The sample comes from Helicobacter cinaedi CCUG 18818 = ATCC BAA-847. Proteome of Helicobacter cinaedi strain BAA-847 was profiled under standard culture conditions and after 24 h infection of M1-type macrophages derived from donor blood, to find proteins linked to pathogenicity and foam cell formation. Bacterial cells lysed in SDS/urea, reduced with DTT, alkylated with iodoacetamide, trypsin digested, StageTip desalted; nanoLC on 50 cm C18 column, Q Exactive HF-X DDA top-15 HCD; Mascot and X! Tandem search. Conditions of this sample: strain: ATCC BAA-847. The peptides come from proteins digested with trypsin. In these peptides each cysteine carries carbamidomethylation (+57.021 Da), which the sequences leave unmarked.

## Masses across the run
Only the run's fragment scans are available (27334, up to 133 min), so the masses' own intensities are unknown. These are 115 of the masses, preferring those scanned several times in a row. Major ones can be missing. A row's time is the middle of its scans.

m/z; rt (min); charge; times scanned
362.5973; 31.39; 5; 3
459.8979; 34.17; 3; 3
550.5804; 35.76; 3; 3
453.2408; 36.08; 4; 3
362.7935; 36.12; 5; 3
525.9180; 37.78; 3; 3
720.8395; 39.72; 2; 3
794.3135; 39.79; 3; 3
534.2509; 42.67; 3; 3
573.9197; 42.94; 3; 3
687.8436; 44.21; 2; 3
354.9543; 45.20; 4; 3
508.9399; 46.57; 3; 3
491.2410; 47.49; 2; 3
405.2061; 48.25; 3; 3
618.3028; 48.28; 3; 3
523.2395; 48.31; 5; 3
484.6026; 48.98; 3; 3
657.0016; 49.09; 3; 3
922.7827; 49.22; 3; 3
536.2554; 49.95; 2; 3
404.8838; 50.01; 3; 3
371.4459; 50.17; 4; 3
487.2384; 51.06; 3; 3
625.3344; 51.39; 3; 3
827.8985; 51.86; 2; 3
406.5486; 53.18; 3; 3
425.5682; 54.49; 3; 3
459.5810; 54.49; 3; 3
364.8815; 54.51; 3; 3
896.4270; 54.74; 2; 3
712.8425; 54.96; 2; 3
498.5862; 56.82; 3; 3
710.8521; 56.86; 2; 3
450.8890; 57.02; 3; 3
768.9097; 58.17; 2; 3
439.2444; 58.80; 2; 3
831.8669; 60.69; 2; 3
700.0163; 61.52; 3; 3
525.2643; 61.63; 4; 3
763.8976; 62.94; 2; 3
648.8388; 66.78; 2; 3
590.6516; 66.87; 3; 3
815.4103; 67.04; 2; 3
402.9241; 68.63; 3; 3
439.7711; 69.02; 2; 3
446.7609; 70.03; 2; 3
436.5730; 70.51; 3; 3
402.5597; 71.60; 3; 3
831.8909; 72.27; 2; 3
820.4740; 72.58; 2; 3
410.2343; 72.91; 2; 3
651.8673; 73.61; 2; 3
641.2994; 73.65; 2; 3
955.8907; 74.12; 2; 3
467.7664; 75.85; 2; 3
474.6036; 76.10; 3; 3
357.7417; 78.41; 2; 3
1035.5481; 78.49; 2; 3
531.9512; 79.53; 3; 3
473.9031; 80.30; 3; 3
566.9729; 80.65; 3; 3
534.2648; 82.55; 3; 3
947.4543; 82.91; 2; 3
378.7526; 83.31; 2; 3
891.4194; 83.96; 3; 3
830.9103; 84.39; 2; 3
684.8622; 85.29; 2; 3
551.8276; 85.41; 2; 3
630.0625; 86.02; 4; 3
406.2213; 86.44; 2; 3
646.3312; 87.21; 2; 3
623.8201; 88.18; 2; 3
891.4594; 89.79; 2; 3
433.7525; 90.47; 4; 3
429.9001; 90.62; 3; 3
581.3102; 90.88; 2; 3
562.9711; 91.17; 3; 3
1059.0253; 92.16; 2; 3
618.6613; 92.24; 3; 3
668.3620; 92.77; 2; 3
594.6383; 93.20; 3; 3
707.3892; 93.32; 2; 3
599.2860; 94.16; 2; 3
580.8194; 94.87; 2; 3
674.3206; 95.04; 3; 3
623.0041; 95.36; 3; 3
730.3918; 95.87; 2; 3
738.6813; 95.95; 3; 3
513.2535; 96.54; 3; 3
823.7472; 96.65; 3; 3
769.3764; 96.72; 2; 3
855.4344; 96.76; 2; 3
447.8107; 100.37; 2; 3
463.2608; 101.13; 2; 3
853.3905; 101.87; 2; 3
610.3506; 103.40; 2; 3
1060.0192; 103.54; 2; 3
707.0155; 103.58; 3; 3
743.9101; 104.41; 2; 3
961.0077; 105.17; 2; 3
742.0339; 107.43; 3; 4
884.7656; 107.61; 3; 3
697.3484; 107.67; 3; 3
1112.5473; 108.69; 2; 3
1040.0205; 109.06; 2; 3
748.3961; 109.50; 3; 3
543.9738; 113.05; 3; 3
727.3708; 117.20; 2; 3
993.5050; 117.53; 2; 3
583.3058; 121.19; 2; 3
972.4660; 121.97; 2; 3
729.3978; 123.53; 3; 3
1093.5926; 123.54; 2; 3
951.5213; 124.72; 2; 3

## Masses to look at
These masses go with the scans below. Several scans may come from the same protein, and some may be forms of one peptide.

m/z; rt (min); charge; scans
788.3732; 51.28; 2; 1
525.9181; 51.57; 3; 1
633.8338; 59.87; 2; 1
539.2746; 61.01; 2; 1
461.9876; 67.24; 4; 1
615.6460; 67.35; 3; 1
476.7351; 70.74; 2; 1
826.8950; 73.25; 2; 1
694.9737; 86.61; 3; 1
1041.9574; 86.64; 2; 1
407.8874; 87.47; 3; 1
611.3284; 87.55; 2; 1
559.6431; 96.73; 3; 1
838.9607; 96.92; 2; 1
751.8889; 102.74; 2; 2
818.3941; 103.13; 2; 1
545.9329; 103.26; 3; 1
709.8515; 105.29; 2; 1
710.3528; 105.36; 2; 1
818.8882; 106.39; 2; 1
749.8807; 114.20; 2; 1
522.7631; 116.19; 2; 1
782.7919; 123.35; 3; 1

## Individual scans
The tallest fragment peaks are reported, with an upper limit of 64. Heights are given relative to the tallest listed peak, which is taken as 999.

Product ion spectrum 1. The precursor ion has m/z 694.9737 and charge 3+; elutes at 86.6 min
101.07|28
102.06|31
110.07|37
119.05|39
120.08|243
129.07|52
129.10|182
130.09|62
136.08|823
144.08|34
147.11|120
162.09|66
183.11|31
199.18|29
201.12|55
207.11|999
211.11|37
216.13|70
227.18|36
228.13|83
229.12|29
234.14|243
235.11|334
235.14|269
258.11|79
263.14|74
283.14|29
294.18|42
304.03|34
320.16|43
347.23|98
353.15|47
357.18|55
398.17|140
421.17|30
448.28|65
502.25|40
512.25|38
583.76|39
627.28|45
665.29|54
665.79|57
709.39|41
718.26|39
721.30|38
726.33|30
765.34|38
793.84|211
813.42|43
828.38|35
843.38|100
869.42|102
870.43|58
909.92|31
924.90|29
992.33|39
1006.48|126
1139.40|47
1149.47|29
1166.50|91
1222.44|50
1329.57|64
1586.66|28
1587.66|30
Fragment assignments: GA-CO internal = 101.07, imm(E) = 102.06, imm(H) = 110.07, imm(F) = 120.08, GA internal = 129.07, y1-H2O = 129.10, y1-NH3 = 130.09, imm(Y) = 136.08, y1 = 147.11, LS-H2O internal = 183.11, LS internal = 201.12, a2 = 207.11, y2-H2O = 216.13, VGA internal = 228.13, y2 = 234.14, b2 = 235.11, YV-CO internal = 235.14, GAE internal = 258.11, YV internal = 263.14, YVG internal = 320.16, y3 = 347.23, VGAE internal = 357.18, b3 = 398.17, GAEY internal = 421.17, y4 = 448.28, y9++ = 583.76, y10++ = 665.29, y10++ isotope = 665.79, y6 = 709.39, y11-NH3++ = 721.30, y12++ = 765.34, y13++ = 793.84, y14++ = 843.38, y7 = 869.42, y15++ = 924.90, y8 = 1006.48, y9-NH3 = 1149.47, y9 = 1166.50, y10 = 1329.57, y13 = 1586.66, y13 isotope = 1587.66
Potential peptides:
1) SFYVGAEYCHCNFTLSK, 99%

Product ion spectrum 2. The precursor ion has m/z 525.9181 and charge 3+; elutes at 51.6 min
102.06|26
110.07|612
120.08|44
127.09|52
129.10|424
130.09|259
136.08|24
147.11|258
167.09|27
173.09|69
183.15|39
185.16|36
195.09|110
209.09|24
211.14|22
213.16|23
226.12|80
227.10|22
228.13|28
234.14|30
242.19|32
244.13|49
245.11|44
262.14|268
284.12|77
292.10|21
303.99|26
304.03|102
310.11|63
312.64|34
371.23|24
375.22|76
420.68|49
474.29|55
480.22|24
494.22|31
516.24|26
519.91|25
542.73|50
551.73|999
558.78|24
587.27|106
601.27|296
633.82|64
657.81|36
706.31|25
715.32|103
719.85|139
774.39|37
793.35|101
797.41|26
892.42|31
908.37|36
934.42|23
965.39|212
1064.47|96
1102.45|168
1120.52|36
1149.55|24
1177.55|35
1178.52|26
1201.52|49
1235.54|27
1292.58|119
Fragment assignments: imm(E) = 102.06, imm(H) = 110.07, imm(F) = 120.08, y1-H2O = 129.10, y1-NH3 = 130.09, y1 = 147.11, a2 = 167.09, VL-CO internal = 185.16, b2 = 195.09, VL internal = 213.16, y2-H2O = 244.13, y2-NH3 = 245.11, y2 = 262.14, b3-H2O = 292.10, b3 = 310.11, b6++ = 312.64, y3 = 375.22, b8++ = 420.68, y4 = 474.29, b9++ = 494.22, parent-H2O+++ = 519.91, b10-H2O++ = 542.73, b10++ = 551.73, b11++ = 601.27, y11++ = 633.82, b12++ = 657.81, b13-H2O++ = 706.31, b13++ = 715.32, y13++ = 719.85, b10 = 1102.45, b11 = 1201.52
Potential peptides:
1) HGDTGRSEFDVLDK, 99%

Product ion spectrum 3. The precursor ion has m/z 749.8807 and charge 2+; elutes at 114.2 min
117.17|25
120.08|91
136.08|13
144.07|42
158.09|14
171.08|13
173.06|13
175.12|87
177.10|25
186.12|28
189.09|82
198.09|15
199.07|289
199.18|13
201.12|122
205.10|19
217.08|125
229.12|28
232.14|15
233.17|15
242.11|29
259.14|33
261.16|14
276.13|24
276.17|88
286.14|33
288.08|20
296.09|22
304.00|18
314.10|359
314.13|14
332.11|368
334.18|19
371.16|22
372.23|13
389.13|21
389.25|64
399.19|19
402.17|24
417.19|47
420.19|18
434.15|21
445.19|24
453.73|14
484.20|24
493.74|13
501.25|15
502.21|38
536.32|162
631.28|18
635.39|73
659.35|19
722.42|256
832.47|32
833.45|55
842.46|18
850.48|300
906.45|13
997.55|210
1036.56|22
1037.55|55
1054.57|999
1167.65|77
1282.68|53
Fragment assignments: imm(F) = 120.08, y1-NH3 = 158.09, y1 = 175.12, GF-CO internal = 177.10, a2 = 189.09, b2-H2O = 199.07, DI-CO internal = 201.12, GF internal = 205.10, b2 = 217.08, DI internal = 229.12, FI-CO internal = 233.17, y2-NH3 = 259.14, FI internal = 261.16, FQ internal = 276.13, y2 = 276.17, DIG internal = 286.14, b3-H2O = 314.10, b3 = 332.11, SVF internal = 334.18, y3-NH3 = 372.23, y3 = 389.25, a4 = 417.19, GFQS internal = 420.19, b4 = 445.19, b5-H2O = 484.20, b5 = 502.21, y4 = 536.32, b6-H2O = 631.28, y5 = 635.39, y6 = 722.42, y7-H2O = 832.47, y7-NH3 = 833.45, y7 = 850.48, y8 = 997.55, y9-H2O = 1036.56, y9-NH3 = 1037.55, y9 = 1054.57, y10 = 1167.65, y11 = 1282.68
Potential peptides:
1) DTDIGFQSVFITR, 99%

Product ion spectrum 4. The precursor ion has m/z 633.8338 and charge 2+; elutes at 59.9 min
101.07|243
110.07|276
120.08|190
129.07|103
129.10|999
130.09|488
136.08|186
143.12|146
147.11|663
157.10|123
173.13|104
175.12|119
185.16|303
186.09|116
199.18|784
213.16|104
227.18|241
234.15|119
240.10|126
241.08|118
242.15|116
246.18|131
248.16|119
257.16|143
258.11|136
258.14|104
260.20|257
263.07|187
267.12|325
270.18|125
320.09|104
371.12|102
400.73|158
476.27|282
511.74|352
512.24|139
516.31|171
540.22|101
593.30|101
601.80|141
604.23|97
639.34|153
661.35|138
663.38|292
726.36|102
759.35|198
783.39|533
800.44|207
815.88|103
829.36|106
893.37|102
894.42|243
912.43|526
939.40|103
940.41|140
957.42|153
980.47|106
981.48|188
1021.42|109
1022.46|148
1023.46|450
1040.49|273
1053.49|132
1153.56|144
Fragment assignments: imm(Q) = 101.07, y1-H2O = 129.10, y1-NH3 = 130.09, imm(Y) = 136.08, y1 = 147.11, a2 = 199.18, b2 = 227.18, QE-H2O internal = 240.10, LQ internal = 242.15, QE internal = 258.11, y2 = 260.20, y4 = 476.27, y9-H2O++ = 511.74, y9-NH3++ = 512.24, y5 = 639.34, y6 = 726.36, y7 = 783.39, y8-H2O = 894.42, y8 = 912.43, y9-NH3 = 1023.46, y9 = 1040.49, y10 = 1153.56
Potential peptides:
1) ILQEGSYSELK, 99%
Likely interfering peptide: M(+15.99)DGFHFAAQVK (2+, m/z 633.80): y2 = 246.18, b2 = 263.07, b3 = 320.09, y5 = 516.31, y6 = 663.38, y7 = 800.44, b8 = 893.37, b9 = 1021.42

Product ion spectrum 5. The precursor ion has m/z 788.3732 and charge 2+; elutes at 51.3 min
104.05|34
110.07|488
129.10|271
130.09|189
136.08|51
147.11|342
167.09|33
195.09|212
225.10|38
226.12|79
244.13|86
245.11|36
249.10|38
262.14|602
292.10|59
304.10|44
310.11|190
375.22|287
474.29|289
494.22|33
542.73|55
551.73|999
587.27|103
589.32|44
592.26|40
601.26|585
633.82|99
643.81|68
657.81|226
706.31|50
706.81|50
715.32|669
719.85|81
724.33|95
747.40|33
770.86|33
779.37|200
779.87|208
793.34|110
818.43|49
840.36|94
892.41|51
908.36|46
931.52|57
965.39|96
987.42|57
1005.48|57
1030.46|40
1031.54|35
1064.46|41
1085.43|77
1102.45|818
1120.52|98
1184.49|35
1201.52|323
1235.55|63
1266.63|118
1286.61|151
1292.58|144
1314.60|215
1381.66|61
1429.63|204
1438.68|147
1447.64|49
The same neutral mass as scan 2, at another charge and at about the same time. Recurring here: that scan's b12++, b13++, y1, y2, y3, y4, y11++ and y13++.
Fragment assignments: imm(H) = 110.07, y1-H2O = 129.10, y1-NH3 = 130.09, y1 = 147.11, a2 = 167.09, b2 = 195.09, y2-H2O = 244.13, y2-NH3 = 245.11, y2 = 262.14, b3-H2O = 292.10, b3 = 310.11, y3 = 375.22, y4 = 474.29, b9++ = 494.22, b10-H2O++ = 542.73, b10++ = 551.73, y5 = 589.32, b11-H2O++ = 592.26, b11++ = 601.26, y11++ = 633.82, b12++ = 657.81, b13-H2O++ = 706.31, b13-NH3++ = 706.81, b13++ = 715.32, y13++ = 719.85, parent-H2O++ = 779.37, parent-NH3++ = 779.87, b8 = 840.36, b9 = 987.42, b10-NH3 = 1085.43, b10 = 1102.45, b11-NH3 = 1184.49, b11 = 1201.52, y11 = 1266.63, a12 = 1286.61, b12 = 1314.60, y12 = 1381.66, b13 = 1429.63, y13 = 1438.68
Potential peptides:
1) HGDTGRSEFDVLDK, 99%

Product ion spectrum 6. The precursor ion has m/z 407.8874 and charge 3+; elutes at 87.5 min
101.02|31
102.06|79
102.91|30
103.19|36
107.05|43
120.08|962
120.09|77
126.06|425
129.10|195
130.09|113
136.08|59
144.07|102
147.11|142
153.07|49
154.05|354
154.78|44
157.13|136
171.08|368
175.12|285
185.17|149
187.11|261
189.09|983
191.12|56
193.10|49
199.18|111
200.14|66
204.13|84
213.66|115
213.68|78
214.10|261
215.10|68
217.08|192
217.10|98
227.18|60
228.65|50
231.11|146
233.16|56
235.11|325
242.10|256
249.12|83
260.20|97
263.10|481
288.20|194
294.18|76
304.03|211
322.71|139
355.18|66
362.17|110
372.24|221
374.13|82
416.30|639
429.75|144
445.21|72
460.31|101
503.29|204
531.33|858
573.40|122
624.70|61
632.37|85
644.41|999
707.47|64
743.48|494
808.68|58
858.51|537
Fragment assignments: imm(E) = 102.06, imm(F) = 120.08, y1 = 175.12, DV-CO internal = 187.11, a2 = 189.09, y3-NH3++ = 200.14, DV internal = 215.10, b2 = 217.08, FD-CO internal = 235.11, FD internal = 263.10, y2 = 288.20, y5++ = 322.71, FDV internal = 362.17, y6++ = 372.24, y3 = 416.30, y7++ = 429.75, y8++ = 503.29, y4 = 531.33, y5 = 644.41, y6 = 743.48, y7 = 858.51
Potential peptides:
1) SEFDVLDKIR, 99%

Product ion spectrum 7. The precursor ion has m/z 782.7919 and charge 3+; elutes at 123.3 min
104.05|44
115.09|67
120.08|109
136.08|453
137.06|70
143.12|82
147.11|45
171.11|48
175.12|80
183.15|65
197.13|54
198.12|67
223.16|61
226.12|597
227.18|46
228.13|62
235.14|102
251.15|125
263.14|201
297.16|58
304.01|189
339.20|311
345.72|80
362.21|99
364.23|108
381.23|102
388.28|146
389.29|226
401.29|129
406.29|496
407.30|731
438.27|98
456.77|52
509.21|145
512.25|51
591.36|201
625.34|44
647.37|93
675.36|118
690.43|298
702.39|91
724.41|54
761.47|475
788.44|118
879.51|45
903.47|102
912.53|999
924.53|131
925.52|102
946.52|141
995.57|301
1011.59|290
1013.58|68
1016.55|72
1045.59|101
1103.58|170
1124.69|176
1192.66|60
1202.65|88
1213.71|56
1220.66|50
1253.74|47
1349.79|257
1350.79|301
Fragment assignments: imm(Y) = 136.08, AV-CO internal = 143.12, AV internal = 171.11, y1 = 175.12, VP internal = 197.13, PQ-CO internal = 198.12, a2 = 223.16, PQ internal = 226.12, II internal = 227.18, VGA internal = 228.13, b2 = 251.15, APQ internal = 297.16, PQI internal = 339.20, b7++ = 345.72, b3 = 364.23, b8++ = 381.23, y3 = 401.29, PQIV internal = 438.27, y7++ = 456.77, PIWD internal = 512.25, b6 = 591.36, PIWDI internal = 625.34, b7 = 690.43, y5 = 702.39, b8 = 761.47, y7 = 912.53, b9 = 924.53, b10 = 995.57, y8 = 1011.59, y9 = 1124.69, b12-H2O = 1202.65, y11 = 1349.79, y11 isotope = 1350.79
Potential peptides:
1) HIIVGAVAYAPQIVPIWDIIR picked at isotope +2, 99%

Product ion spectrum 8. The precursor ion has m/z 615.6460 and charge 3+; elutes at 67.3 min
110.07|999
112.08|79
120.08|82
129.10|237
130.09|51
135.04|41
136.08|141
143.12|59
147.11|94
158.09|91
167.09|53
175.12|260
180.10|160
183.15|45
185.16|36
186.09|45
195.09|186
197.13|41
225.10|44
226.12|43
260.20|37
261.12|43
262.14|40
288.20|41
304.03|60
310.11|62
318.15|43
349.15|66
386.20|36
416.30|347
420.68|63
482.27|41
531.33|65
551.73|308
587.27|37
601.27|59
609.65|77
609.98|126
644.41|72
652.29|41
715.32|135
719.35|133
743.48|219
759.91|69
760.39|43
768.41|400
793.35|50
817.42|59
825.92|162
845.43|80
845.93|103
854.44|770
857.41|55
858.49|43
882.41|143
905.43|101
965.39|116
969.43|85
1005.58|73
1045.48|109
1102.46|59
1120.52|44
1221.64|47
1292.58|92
Against scan 2, this peptide measures about 269.18 Da heavier. The peaks in common include scan 2's b2, b3, b8++, b10, b10++, b11++ and b13++. Moved by the same mass, divided by the ion's charge: scan 2's y1 to 416.30 (y3 here), y2 to 531.33 (y4 here), y3 to 644.41 (y5 here), y4 to 743.48 (y6 here), y11++ to 768.41 (y13++ here).
Fragment assignments: imm(H) = 110.07, imm(F) = 120.08, y1-NH3 = 158.09, a2 = 167.09, y1 = 175.12, b2 = 195.09, y2 = 288.20, b3 = 310.11, y3 = 416.30, b8++ = 420.68, y4 = 531.33, b10++ = 551.73, b11++ = 601.27, parent-H2O+++ = 609.65, parent-NH3+++ = 609.98, y5 = 644.41, b13++ = 715.32, y6 = 743.48, y13-NH3++ = 759.91, y13++ = 768.41, y14-NH3++ = 817.42, y14++ = 825.92, y15-H2O++ = 845.43, y15-NH3++ = 845.93, y15++ = 854.44, y8 = 1005.58, b10 = 1102.46, y10 = 1221.64
Potential peptides:
1) HGDTGRSEFDVLDKIR, 99%

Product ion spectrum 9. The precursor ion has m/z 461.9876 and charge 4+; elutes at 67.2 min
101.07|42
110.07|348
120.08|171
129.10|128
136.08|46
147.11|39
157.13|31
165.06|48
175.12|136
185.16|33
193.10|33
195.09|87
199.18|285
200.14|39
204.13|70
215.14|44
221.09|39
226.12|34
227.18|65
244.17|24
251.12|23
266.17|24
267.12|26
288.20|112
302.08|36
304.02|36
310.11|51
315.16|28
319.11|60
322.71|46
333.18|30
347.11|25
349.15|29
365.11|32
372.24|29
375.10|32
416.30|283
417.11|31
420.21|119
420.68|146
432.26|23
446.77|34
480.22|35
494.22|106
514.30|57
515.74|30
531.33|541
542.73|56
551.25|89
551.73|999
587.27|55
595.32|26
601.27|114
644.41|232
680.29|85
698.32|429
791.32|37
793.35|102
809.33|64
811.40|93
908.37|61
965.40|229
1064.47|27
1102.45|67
Same neutral mass as scan 8, at another charge and at about the same time. The peaks in common include scan 8's b10, b10++, b11++, y1, y2, y3, y4 and y5.
Fragment assignments: imm(H) = 110.07, imm(F) = 120.08, y1 = 175.12, b2 = 195.09, y3-NH3++ = 200.14, y4++ = 266.17, y2 = 288.20, b3 = 310.11, y5++ = 322.71, y6++ = 372.24, y3 = 416.30, b8++ = 420.68, b9++ = 494.22, y4-NH3 = 514.30, y4 = 531.33, b10-H2O++ = 542.73, b10++ = 551.73, b11++ = 601.27, y5 = 644.41, b10 = 1102.45
Potential peptides:
1) HGDTGRSEFDVLDKIR, 99%

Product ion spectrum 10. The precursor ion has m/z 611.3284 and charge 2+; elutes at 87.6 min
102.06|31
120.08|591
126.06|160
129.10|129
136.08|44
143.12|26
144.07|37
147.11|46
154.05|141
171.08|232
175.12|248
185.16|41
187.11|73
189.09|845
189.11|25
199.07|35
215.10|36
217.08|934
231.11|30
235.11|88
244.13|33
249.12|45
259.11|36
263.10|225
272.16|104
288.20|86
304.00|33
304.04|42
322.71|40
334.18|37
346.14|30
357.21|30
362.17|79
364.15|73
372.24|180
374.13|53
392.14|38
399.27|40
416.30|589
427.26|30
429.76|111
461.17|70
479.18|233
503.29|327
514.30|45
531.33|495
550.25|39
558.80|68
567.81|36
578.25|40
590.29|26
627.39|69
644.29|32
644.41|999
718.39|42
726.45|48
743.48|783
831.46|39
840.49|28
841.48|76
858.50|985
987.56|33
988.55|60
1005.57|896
Same neutral mass as scan 6, in a different charge state and at about the same time. Shared peaks include scan 6's y4, y5, y5++, y6, y6++, y7, y7++ and y8++.
Fragment assignments: imm(E) = 102.06, imm(F) = 120.08, y1 = 175.12, DV-CO internal = 187.11, a2 = 189.09, b2-H2O = 199.07, DV internal = 215.10, b2 = 217.08, FD-CO internal = 235.11, DK internal = 244.13, FD internal = 263.10, y2 = 288.20, y5++ = 322.71, b3-H2O = 346.14, LDK internal = 357.21, FDV internal = 362.17, b3 = 364.15, y6++ = 372.24, EFD-H2O internal = 374.13, EFD internal = 392.14, y3-NH3 = 399.27, y3 = 416.30, y7++ = 429.76, b4-H2O = 461.17, b4 = 479.18, y8++ = 503.29, y4-NH3 = 514.30, y4 = 531.33, a5 = 550.25, y9-H2O++ = 558.80, y9++ = 567.81, b5 = 578.25, y5-NH3 = 627.39, y5 = 644.41, y6-NH3 = 726.45, y6 = 743.48, y7-H2O = 840.49, y7-NH3 = 841.48, y7 = 858.50, y8-H2O = 987.56, y8-NH3 = 988.55, y8 = 1005.57
Potential peptides:
1) SEFDVLDKIR, 99%

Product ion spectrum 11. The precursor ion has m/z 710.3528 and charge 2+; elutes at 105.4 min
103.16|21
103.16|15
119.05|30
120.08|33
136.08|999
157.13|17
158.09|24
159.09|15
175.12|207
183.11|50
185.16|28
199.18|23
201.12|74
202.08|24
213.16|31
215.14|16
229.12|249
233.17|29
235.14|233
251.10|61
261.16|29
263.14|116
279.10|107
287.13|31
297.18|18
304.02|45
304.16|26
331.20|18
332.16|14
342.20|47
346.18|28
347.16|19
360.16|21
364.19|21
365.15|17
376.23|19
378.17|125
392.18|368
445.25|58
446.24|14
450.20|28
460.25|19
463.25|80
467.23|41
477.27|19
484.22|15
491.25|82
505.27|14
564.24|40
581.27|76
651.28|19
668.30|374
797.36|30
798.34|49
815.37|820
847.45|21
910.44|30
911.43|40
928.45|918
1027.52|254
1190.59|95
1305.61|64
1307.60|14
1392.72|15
Fragment assignments: imm(F) = 120.08, imm(Y) = 136.08, y1-NH3 = 158.09, y1 = 175.12, VL-CO internal = 185.16, a2 = 201.12, SN internal = 202.08, VL internal = 213.16, b2 = 229.12, LF-CO internal = 233.17, YV-CO internal = 235.14, DY-CO internal = 251.10, LF internal = 261.16, YV internal = 263.14, DY internal = 279.10, y2-NH3 = 287.13, y2 = 304.16, a3 = 364.19, SNY internal = 365.15, YVL internal = 376.23, DYV internal = 378.17, b3 = 392.18, y3-NH3 = 450.20, a4 = 463.25, y3 = 467.23, b4 = 491.25, y4-NH3 = 564.24, y4 = 581.27, y5 = 668.30, y6-H2O = 797.36, y6-NH3 = 798.34, y6 = 815.37, y7-H2O = 910.44, y7-NH3 = 911.43, y7 = 928.45, y8 = 1027.52, y9 = 1190.59, y10 = 1305.61
Potential peptides:
1) LDYVLFSNYER picked at isotope +1, 99%

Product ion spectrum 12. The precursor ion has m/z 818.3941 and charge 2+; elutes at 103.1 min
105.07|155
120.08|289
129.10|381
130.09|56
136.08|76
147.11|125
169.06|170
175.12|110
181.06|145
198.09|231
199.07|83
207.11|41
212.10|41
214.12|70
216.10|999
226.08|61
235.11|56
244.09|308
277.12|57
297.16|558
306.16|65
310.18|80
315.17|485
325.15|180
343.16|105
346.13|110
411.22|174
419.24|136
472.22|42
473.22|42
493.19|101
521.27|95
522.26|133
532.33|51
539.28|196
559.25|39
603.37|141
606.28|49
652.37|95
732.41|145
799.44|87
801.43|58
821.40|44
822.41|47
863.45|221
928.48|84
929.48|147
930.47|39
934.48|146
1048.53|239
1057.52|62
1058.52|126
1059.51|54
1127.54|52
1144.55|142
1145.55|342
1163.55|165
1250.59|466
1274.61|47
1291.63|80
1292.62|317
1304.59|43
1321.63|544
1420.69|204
Fragment assignments: y1 = 175.12, b2-H2O = 198.09, b2-NH3 = 199.07, b2 = 216.10, b3-H2O = 297.16, y2 = 306.16, b3 = 315.17, y3 = 419.24, y4 = 532.33, y5 = 603.37, y6 = 732.41, y7 = 863.45, y8 = 934.48, y9 = 1048.53, y10-H2O = 1145.55, y10 = 1163.55, y11 = 1250.59, y12-NH3 = 1304.59, y12 = 1321.63, y13 = 1420.69
Potential peptides:
1) SQVASDNAMEAILMR, 99%

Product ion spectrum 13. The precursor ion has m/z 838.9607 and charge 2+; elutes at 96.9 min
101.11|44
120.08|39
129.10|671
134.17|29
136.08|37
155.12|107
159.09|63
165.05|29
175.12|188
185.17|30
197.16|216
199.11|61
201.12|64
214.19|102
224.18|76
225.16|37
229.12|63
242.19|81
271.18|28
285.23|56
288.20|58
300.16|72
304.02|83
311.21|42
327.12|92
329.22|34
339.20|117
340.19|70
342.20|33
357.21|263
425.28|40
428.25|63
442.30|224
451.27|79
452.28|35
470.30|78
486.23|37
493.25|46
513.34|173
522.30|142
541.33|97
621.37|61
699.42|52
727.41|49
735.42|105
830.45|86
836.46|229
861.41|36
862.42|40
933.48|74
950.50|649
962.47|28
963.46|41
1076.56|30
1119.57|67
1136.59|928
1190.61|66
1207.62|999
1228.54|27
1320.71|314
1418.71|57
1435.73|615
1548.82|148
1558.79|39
Fragment assignments: a1 = 101.11, imm(Y) = 136.08, imm(W) = 159.09, y1 = 175.12, ID-CO internal = 201.12, a2 = 214.19, b2-H2O = 224.18, b2-NH3 = 225.16, ID internal = 229.12, b2 = 242.19, y2-NH3 = 271.18, y2 = 288.20, DIA internal = 300.16, a3 = 329.22, b3-H2O = 339.20, b3-NH3 = 340.19, IDI internal = 342.20, b3 = 357.21, a4 = 442.30, y3 = 451.27, b4-H2O = 452.28, b4 = 470.30, DIAW internal = 486.23, a5 = 513.34, y4 = 522.30, b5 = 541.33, y5 = 621.37, a6 = 699.42, b6 = 727.41, y6 = 735.42, parent-NH3++ = 830.45, y7 = 836.46, y8-NH3 = 933.48, y8 = 950.50, y9-NH3 = 1119.57, y9 = 1136.59, y10 = 1207.62, y11 = 1320.71, y12-NH3 = 1418.71, y12 = 1435.73, y13 = 1548.82
Potential peptides:
1) KIDIAWNTNVAYIR, 99%

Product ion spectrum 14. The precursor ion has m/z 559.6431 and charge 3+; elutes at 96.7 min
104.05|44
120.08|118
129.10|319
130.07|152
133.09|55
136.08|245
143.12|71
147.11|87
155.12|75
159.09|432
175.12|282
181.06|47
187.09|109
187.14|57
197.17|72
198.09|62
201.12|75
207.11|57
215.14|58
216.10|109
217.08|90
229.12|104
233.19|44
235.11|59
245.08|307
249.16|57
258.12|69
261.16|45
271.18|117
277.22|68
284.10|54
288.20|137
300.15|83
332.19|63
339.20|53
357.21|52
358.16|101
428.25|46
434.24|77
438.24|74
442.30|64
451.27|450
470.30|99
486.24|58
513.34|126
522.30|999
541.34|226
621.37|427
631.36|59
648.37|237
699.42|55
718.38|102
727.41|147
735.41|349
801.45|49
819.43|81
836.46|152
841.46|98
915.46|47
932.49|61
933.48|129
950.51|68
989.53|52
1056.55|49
The same neutral mass as scan 13, at another charge and at about the same time. The peaks in common include that scan's y1, y2, y3, y4, y5, y6, y7 and y8.
Fragment assignments: imm(Y) = 136.08, imm(W) = 159.09, y1 = 175.12, NT-H2O internal = 198.09, ID-CO internal = 201.12, AY-CO internal = 207.11, NT internal = 216.10, ID internal = 229.12, AY internal = 235.11, AW internal = 258.12, y2 = 288.20, DIA internal = 300.15, b3-H2O = 339.20, b3 = 357.21, y3-NH3 = 434.24, a4 = 442.30, y3 = 451.27, b4 = 470.30, DIAW internal = 486.24, a5 = 513.34, y4 = 522.30, b5 = 541.34, y5 = 621.37, a6 = 699.42, y6-NH3 = 718.38, b6 = 727.41, y6 = 735.41, y7-NH3 = 819.43, y7 = 836.46, b7 = 841.46, y8-H2O = 932.49, y8-NH3 = 933.48, y8 = 950.51, b9 = 1056.55
Potential peptides:
1) KIDIAWNTNVAYIR, 99%

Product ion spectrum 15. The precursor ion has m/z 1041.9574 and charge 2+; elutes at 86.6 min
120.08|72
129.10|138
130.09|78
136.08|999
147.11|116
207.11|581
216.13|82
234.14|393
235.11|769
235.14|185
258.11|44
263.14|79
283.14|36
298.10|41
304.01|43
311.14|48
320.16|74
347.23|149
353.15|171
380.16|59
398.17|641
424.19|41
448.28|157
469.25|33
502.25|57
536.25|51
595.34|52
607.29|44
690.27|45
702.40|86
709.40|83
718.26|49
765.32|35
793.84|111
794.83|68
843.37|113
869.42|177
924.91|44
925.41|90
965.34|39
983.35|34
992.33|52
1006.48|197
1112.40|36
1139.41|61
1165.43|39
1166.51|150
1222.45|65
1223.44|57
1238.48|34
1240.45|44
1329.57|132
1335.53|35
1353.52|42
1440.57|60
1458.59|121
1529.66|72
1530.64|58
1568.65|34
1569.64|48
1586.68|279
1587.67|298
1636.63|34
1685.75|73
The same neutral mass as scan 1, in a different charge state and at about the same time. Shared peaks include scan 1's y8, y9, y10, y12++, y13, y13++, y14++ and y15++.
Fragment assignments: imm(F) = 120.08, y1-H2O = 129.10, y1-NH3 = 130.09, imm(Y) = 136.08, y1 = 147.11, a2 = 207.11, y2-H2O = 216.13, y2 = 234.14, b2 = 235.11, YV-CO internal = 235.14, GAE internal = 258.11, YV internal = 263.14, FY-CO internal = 283.14, CH internal = 298.10, FY internal = 311.14, YVG internal = 320.16, y3 = 347.23, b3-H2O = 380.16, b3 = 398.17, y4 = 448.28, b5-H2O = 536.25, y5 = 595.34, b6-H2O = 607.29, y6 = 709.40, y12++ = 765.32, y13++ = 793.84, y14++ = 843.37, y7 = 869.42, y15++ = 924.91, y15++ isotope = 925.41, y8 = 1006.48, y9 = 1166.51, y10 = 1329.57, y12 = 1529.66, y13-H2O = 1568.65, y13-NH3 = 1569.64, y13 = 1586.68, y13 isotope = 1587.67, y14 = 1685.75
Potential peptides:
1) SFYVGAEYCHCNFTLSK, 99%

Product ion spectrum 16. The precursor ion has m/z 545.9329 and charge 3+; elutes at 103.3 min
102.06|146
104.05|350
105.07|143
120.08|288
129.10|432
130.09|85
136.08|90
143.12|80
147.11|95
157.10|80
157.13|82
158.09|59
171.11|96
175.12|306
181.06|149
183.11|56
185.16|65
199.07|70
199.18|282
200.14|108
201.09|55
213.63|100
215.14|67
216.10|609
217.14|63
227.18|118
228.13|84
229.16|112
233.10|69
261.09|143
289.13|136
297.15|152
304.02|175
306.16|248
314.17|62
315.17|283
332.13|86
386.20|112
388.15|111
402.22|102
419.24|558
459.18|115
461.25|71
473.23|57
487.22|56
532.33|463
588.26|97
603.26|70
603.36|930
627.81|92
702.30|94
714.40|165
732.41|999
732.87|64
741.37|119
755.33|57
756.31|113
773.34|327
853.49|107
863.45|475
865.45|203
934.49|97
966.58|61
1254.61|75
The same neutral mass as scan 12, at another charge and at about the same time. Shared peaks include scan 12's y1, y2, y3, y4, y5, y6, y7 and y8.
Fragment assignments: imm(E) = 102.06, imm(M) = 104.05, VA-CO internal = 143.12, y1-NH3 = 158.09, VA internal = 171.11, y1 = 175.12, b2-NH3 = 199.07, IL-CO internal = 199.18, QV-CO internal = 200.14, EA internal = 201.09, b2 = 216.10, IL internal = 227.18, QV internal = 228.13, ME-CO internal = 233.10, ME internal = 261.09, y2-NH3 = 289.13, b3-H2O = 297.15, y2 = 306.16, EAI internal = 314.17, b3 = 315.17, b4 = 386.20, ASDN internal = 388.15, y3-NH3 = 402.22, y3 = 419.24, b5 = 473.23, y4 = 532.33, b6 = 588.26, y5 = 603.36, b7 = 702.30, y6-H2O = 714.40, y6 = 732.41, b8-H2O = 755.33, b8-NH3 = 756.31, b8 = 773.34, y7 = 863.45, y8 = 934.49
Potential peptides:
1) SQVASDNAMEAILMR, 99%

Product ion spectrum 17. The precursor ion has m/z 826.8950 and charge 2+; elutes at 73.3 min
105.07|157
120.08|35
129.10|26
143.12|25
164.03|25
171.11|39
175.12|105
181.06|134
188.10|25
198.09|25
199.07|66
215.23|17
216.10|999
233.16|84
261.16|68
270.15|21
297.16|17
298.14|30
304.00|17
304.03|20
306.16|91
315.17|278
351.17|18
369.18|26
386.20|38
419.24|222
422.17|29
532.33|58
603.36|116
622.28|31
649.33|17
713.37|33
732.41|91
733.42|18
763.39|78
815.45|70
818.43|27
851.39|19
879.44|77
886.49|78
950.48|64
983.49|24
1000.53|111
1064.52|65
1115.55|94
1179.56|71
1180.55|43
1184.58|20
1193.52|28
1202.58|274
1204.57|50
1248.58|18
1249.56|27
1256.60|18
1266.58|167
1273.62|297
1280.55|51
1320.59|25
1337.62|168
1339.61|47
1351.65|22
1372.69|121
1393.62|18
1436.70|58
Fragment assignments: VA-CO internal = 143.12, VA internal = 171.11, y1 = 175.12, a2 = 188.10, b2-H2O = 198.09, b2-NH3 = 199.07, b2 = 216.10, b3-H2O = 297.16, b3-NH3 = 298.14, y2 = 306.16, b3 = 315.17, b4-NH3 = 369.18, b4 = 386.20, y3 = 419.24, y4 = 532.33, y5 = 603.36, y6 = 732.41, y7 = 879.44, y8-CH4SO = 886.49, y8 = 950.48, y9-CH4SO = 1000.53, y9 = 1064.52, y10-CH4SO = 1115.55, y10 = 1179.56, y11-CH4SO = 1202.58, y11-H2O = 1248.58, y11-NH3 = 1249.56, y11 = 1266.58, y12-CH4SO = 1273.62, y12-NH3 = 1320.59, y12 = 1337.62, y13-CH4SO = 1372.69, y13 = 1436.70
Potential peptides:
1) SQVASDNAM(+15.99)EAILMR picked at isotope +1, 99%

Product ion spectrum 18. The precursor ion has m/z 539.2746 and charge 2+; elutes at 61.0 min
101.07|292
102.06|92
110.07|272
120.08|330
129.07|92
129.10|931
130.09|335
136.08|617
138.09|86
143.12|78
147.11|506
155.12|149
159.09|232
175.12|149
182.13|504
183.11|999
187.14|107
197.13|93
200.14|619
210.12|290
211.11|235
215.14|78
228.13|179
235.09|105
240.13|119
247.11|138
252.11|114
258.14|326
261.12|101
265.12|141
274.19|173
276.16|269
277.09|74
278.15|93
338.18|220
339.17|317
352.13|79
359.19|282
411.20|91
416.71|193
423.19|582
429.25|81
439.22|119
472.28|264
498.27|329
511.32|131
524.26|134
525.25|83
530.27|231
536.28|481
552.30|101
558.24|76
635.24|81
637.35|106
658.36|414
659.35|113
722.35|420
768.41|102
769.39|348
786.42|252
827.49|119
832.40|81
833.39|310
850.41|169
Fragment assignments: a1 = 101.07, imm(E) = 102.06, y1-H2O = 129.10, y1-NH3 = 130.09, y1 = 147.11, imm(W) = 159.09, a2 = 200.14, b2-H2O = 210.12, b2-NH3 = 211.11, b2 = 228.13, y2-H2O = 258.14, y2 = 276.16, M(+15.99)E internal = 277.09, b3-H2O = 338.18, b3-NH3 = 339.17, y3-CH4SO = 359.19, y6-H2O++ = 416.71, y3 = 423.19, y4-CH4SO = 472.28, b4-NH3 = 525.25, parent-H2O++ = 530.27, y4 = 536.28, b5-H2O = 637.35, y5-CH4SO = 658.36, y5 = 722.35, y6-CH4SO = 786.42, y6-H2O = 832.40, y6-NH3 = 833.39, y6 = 850.41
Potential peptides:
1) QVQWLM(+15.99)EK, 99%

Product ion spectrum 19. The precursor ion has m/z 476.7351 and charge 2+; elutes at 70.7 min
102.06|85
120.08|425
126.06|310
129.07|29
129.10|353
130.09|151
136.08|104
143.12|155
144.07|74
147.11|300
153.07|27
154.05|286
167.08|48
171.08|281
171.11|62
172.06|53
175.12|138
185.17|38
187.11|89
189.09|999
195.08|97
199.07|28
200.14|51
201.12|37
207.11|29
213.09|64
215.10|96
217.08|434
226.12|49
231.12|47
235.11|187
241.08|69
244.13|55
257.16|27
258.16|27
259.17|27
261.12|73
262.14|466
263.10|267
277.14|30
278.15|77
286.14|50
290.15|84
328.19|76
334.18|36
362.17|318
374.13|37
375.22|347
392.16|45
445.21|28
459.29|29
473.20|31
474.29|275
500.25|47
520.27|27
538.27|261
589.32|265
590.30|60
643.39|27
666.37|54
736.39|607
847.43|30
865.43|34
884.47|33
Against scan 6, this peptide measures about 269.18 Da lighter. Recurring here: scan 6's b2. Shifted by that mass: scan 6's y3 to 147.11 (y1 here), y4 to 262.14 (y2 here), y5 to 375.22 (y3 here), y6 to 474.29 (y4 here), y7 to 589.32 (y5 here).
Fragment assignments: imm(E) = 102.06, imm(F) = 120.08, y1-H2O = 129.10, y1-NH3 = 130.09, y1 = 147.11, DV-CO internal = 187.11, a2 = 189.09, b2-H2O = 199.07, DV internal = 215.10, b2 = 217.08, FD-CO internal = 235.11, y2-H2O = 244.13, y2 = 262.14, FD internal = 263.10, DVL internal = 328.19, FDV internal = 362.17, y3 = 375.22, y4 = 474.29, y5 = 589.32, y6 = 736.39, y7 = 865.43
Potential peptides:
1) SEFDVLDK, 99%

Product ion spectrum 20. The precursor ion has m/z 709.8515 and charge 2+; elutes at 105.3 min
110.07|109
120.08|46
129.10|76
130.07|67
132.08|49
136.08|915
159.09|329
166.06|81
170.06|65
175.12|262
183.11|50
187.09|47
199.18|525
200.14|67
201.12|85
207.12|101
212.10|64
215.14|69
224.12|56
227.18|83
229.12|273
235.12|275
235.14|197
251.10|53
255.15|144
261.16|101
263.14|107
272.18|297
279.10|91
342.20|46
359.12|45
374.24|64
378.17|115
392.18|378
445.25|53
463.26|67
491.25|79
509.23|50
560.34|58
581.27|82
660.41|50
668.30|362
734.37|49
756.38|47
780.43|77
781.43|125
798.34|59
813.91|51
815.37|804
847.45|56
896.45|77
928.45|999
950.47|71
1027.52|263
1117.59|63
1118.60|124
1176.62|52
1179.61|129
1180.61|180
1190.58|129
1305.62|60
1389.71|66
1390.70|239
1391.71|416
Fragment assignments: imm(F) = 120.08, imm(Y) = 136.08, y1 = 175.12, a2 = 201.12, b2 = 229.12, YV-CO internal = 235.14, DY-CO internal = 251.10, YV internal = 263.14, DY internal = 279.10, DYV internal = 378.17, b3 = 392.18, b4 = 491.25, y4 = 581.27, y5 = 668.30, y6-NH3 = 798.34, y6 = 815.37, y7 = 928.45, y8 = 1027.52, y9 = 1190.58, y10 = 1305.62
Potential peptides:
1) LDYVLFSNYER, 99%

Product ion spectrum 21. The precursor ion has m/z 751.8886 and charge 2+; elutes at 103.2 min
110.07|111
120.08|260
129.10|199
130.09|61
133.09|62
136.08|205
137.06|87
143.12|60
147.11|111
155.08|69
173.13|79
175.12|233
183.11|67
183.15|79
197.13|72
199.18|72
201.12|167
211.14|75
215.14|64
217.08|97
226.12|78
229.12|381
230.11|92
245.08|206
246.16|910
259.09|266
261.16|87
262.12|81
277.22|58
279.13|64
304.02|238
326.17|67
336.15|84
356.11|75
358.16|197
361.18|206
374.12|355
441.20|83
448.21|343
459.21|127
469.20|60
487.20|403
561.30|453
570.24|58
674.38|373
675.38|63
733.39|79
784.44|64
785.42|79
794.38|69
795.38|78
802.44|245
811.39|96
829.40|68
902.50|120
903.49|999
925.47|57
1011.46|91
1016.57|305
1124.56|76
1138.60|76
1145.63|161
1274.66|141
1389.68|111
Fragment assignments: none
Potential peptides: no reliable match

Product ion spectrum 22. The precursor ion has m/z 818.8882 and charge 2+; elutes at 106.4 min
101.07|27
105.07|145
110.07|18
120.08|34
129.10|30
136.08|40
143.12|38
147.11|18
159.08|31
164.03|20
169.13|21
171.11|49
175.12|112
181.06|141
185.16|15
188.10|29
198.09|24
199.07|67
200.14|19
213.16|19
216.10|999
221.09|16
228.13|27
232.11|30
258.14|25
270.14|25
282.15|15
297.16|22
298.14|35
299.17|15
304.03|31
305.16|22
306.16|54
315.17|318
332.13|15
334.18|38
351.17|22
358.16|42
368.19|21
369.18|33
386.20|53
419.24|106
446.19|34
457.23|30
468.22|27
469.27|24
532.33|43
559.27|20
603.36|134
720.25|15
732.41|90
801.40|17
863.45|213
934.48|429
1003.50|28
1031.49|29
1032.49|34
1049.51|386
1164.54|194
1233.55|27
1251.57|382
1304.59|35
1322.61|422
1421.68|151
Compared with scan 16, the neutral mass is about 0.98 Da heavier. Recurring here: scan 16's y1, y2, y3, y4, y5, y6, y7 and y8.
Fragment assignments: imm(Q) = 101.07, VA-CO internal = 143.12, AS internal = 159.08, VA internal = 171.11, y1 = 175.12, a2 = 188.10, b2-H2O = 198.09, b2-NH3 = 199.07, QV-CO internal = 200.14, b2 = 216.10, QV internal = 228.13, VAS internal = 258.14, b3-H2O = 297.16, b3-NH3 = 298.14, QVA internal = 299.17, y2 = 306.16, b3 = 315.17, AME internal = 332.13, b4-H2O = 368.19, b4-NH3 = 369.18, b4 = 386.20, y3 = 419.24, y4 = 532.33, y5 = 603.36, y6 = 732.41, y7 = 863.45, y8 = 934.48, y9-NH3 = 1032.49, y9 = 1049.51, y10 = 1164.54, y11 = 1251.57, y12-H2O = 1304.59, y12 = 1322.61, y13 = 1421.68
Potential peptides:
1) SQVASDN(+0.98)AMEAILMR, 99%

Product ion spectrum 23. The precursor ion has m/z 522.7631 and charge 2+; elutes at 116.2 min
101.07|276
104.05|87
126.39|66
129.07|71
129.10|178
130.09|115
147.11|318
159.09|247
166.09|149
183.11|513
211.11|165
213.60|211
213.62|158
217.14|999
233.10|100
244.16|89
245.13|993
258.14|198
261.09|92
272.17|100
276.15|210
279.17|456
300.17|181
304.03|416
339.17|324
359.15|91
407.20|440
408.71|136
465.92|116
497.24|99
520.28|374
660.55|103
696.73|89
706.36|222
Fragment assignments: imm(Q) = 101.07, imm(M) = 104.05, y1-H2O = 129.10, y1-NH3 = 130.09, y1 = 147.11, imm(W) = 159.09, a2 = 183.11, b2 = 211.11, y2-H2O = 258.14, y2 = 276.15, b3 = 339.17, y3 = 407.20, y6-H2O++ = 408.71, y4 = 520.28, y5 = 706.36
Potential peptides:
1) (-17.03)-QVQWLMEK, 99%

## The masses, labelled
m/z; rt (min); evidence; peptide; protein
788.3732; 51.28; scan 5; HGDTGRSEFDVLDK; Phosphate ABC transporter substrate-binding protein (A0AAI8QGH7)
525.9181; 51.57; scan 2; HGDTGRSEFDVLDK; Phosphate ABC transporter substrate-binding protein (A0AAI8QGH7)
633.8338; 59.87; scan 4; ILQEGSYSELK; Phosphate ABC transporter substrate-binding protein (A0AAI8QGH7)
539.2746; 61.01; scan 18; QVQWLM(+15.99)EK; Phosphate ABC transporter substrate-binding protein (A0AAI8QGH7)
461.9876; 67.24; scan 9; HGDTGRSEFDVLDKIR; Phosphate ABC transporter substrate-binding protein (A0AAI8QGH7)
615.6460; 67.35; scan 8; HGDTGRSEFDVLDKIR; Phosphate ABC transporter substrate-binding protein (A0AAI8QGH7)
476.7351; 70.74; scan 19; SEFDVLDK; Phosphate ABC transporter substrate-binding protein (A0AAI8QGH7)
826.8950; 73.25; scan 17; SQVASDNAM(+15.99)EAILMR picked at isotope +1; Phosphate ABC transporter substrate-binding protein (A0AAI8QGH7)
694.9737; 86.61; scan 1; SFYVGAEYCHCNFTLSK; Phosphate ABC transporter substrate-binding protein (A0AAI8QGH7)
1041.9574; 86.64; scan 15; SFYVGAEYCHCNFTLSK; Phosphate ABC transporter substrate-binding protein (A0AAI8QGH7)
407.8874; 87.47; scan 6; SEFDVLDKIR; Phosphate ABC transporter substrate-binding protein (A0AAI8QGH7)
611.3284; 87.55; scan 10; SEFDVLDKIR; Phosphate ABC transporter substrate-binding protein (A0AAI8QGH7)
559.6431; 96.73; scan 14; KIDIAWNTNVAYIR; Phosphate ABC transporter substrate-binding protein (A0AAI8QGH7)
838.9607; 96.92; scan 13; KIDIAWNTNVAYIR; Phosphate ABC transporter substrate-binding protein (A0AAI8QGH7)
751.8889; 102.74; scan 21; unknown; -
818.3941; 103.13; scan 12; SQVASDNAMEAILMR; Phosphate ABC transporter substrate-binding protein (A0AAI8QGH7)
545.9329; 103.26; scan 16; SQVASDNAMEAILMR; Phosphate ABC transporter substrate-binding protein (A0AAI8QGH7)
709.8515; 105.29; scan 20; LDYVLFSNYER; Phosphate ABC transporter substrate-binding protein (A0AAI8QGH7)
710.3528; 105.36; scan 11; LDYVLFSNYER picked at isotope +1; Phosphate ABC transporter substrate-binding protein (A0AAI8QGH7)
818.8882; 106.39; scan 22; SQVASDN(+0.98)AMEAILMR; Phosphate ABC transporter substrate-binding protein (A0AAI8QGH7)
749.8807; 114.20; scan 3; DTDIGFQSVFITR; Phosphate ABC transporter substrate-binding protein (A0AAI8QGH7)
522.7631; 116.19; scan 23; (-17.03)-QVQWLMEK; Phosphate ABC transporter substrate-binding protein (A0AAI8QGH7)
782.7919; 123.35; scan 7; HIIVGAVAYAPQIVPIWDIIR picked at isotope +2; Phosphate ABC transporter substrate-binding protein (A0AAI8QGH7)

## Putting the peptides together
- Scans 1, 2, 3, 4, 5, 6, 7, 8, 9, 10, 11, 12, 13, 14, 15, 16, 17, 18, 19, 20, 22 and 23: 12 peptides of Phosphate ABC transporter substrate-binding protein (HCBAA847_0507, A0AAI8QGH7). These scans cover residues 3-23, 35-95, 162-177 and 194-221 of its 285 residues.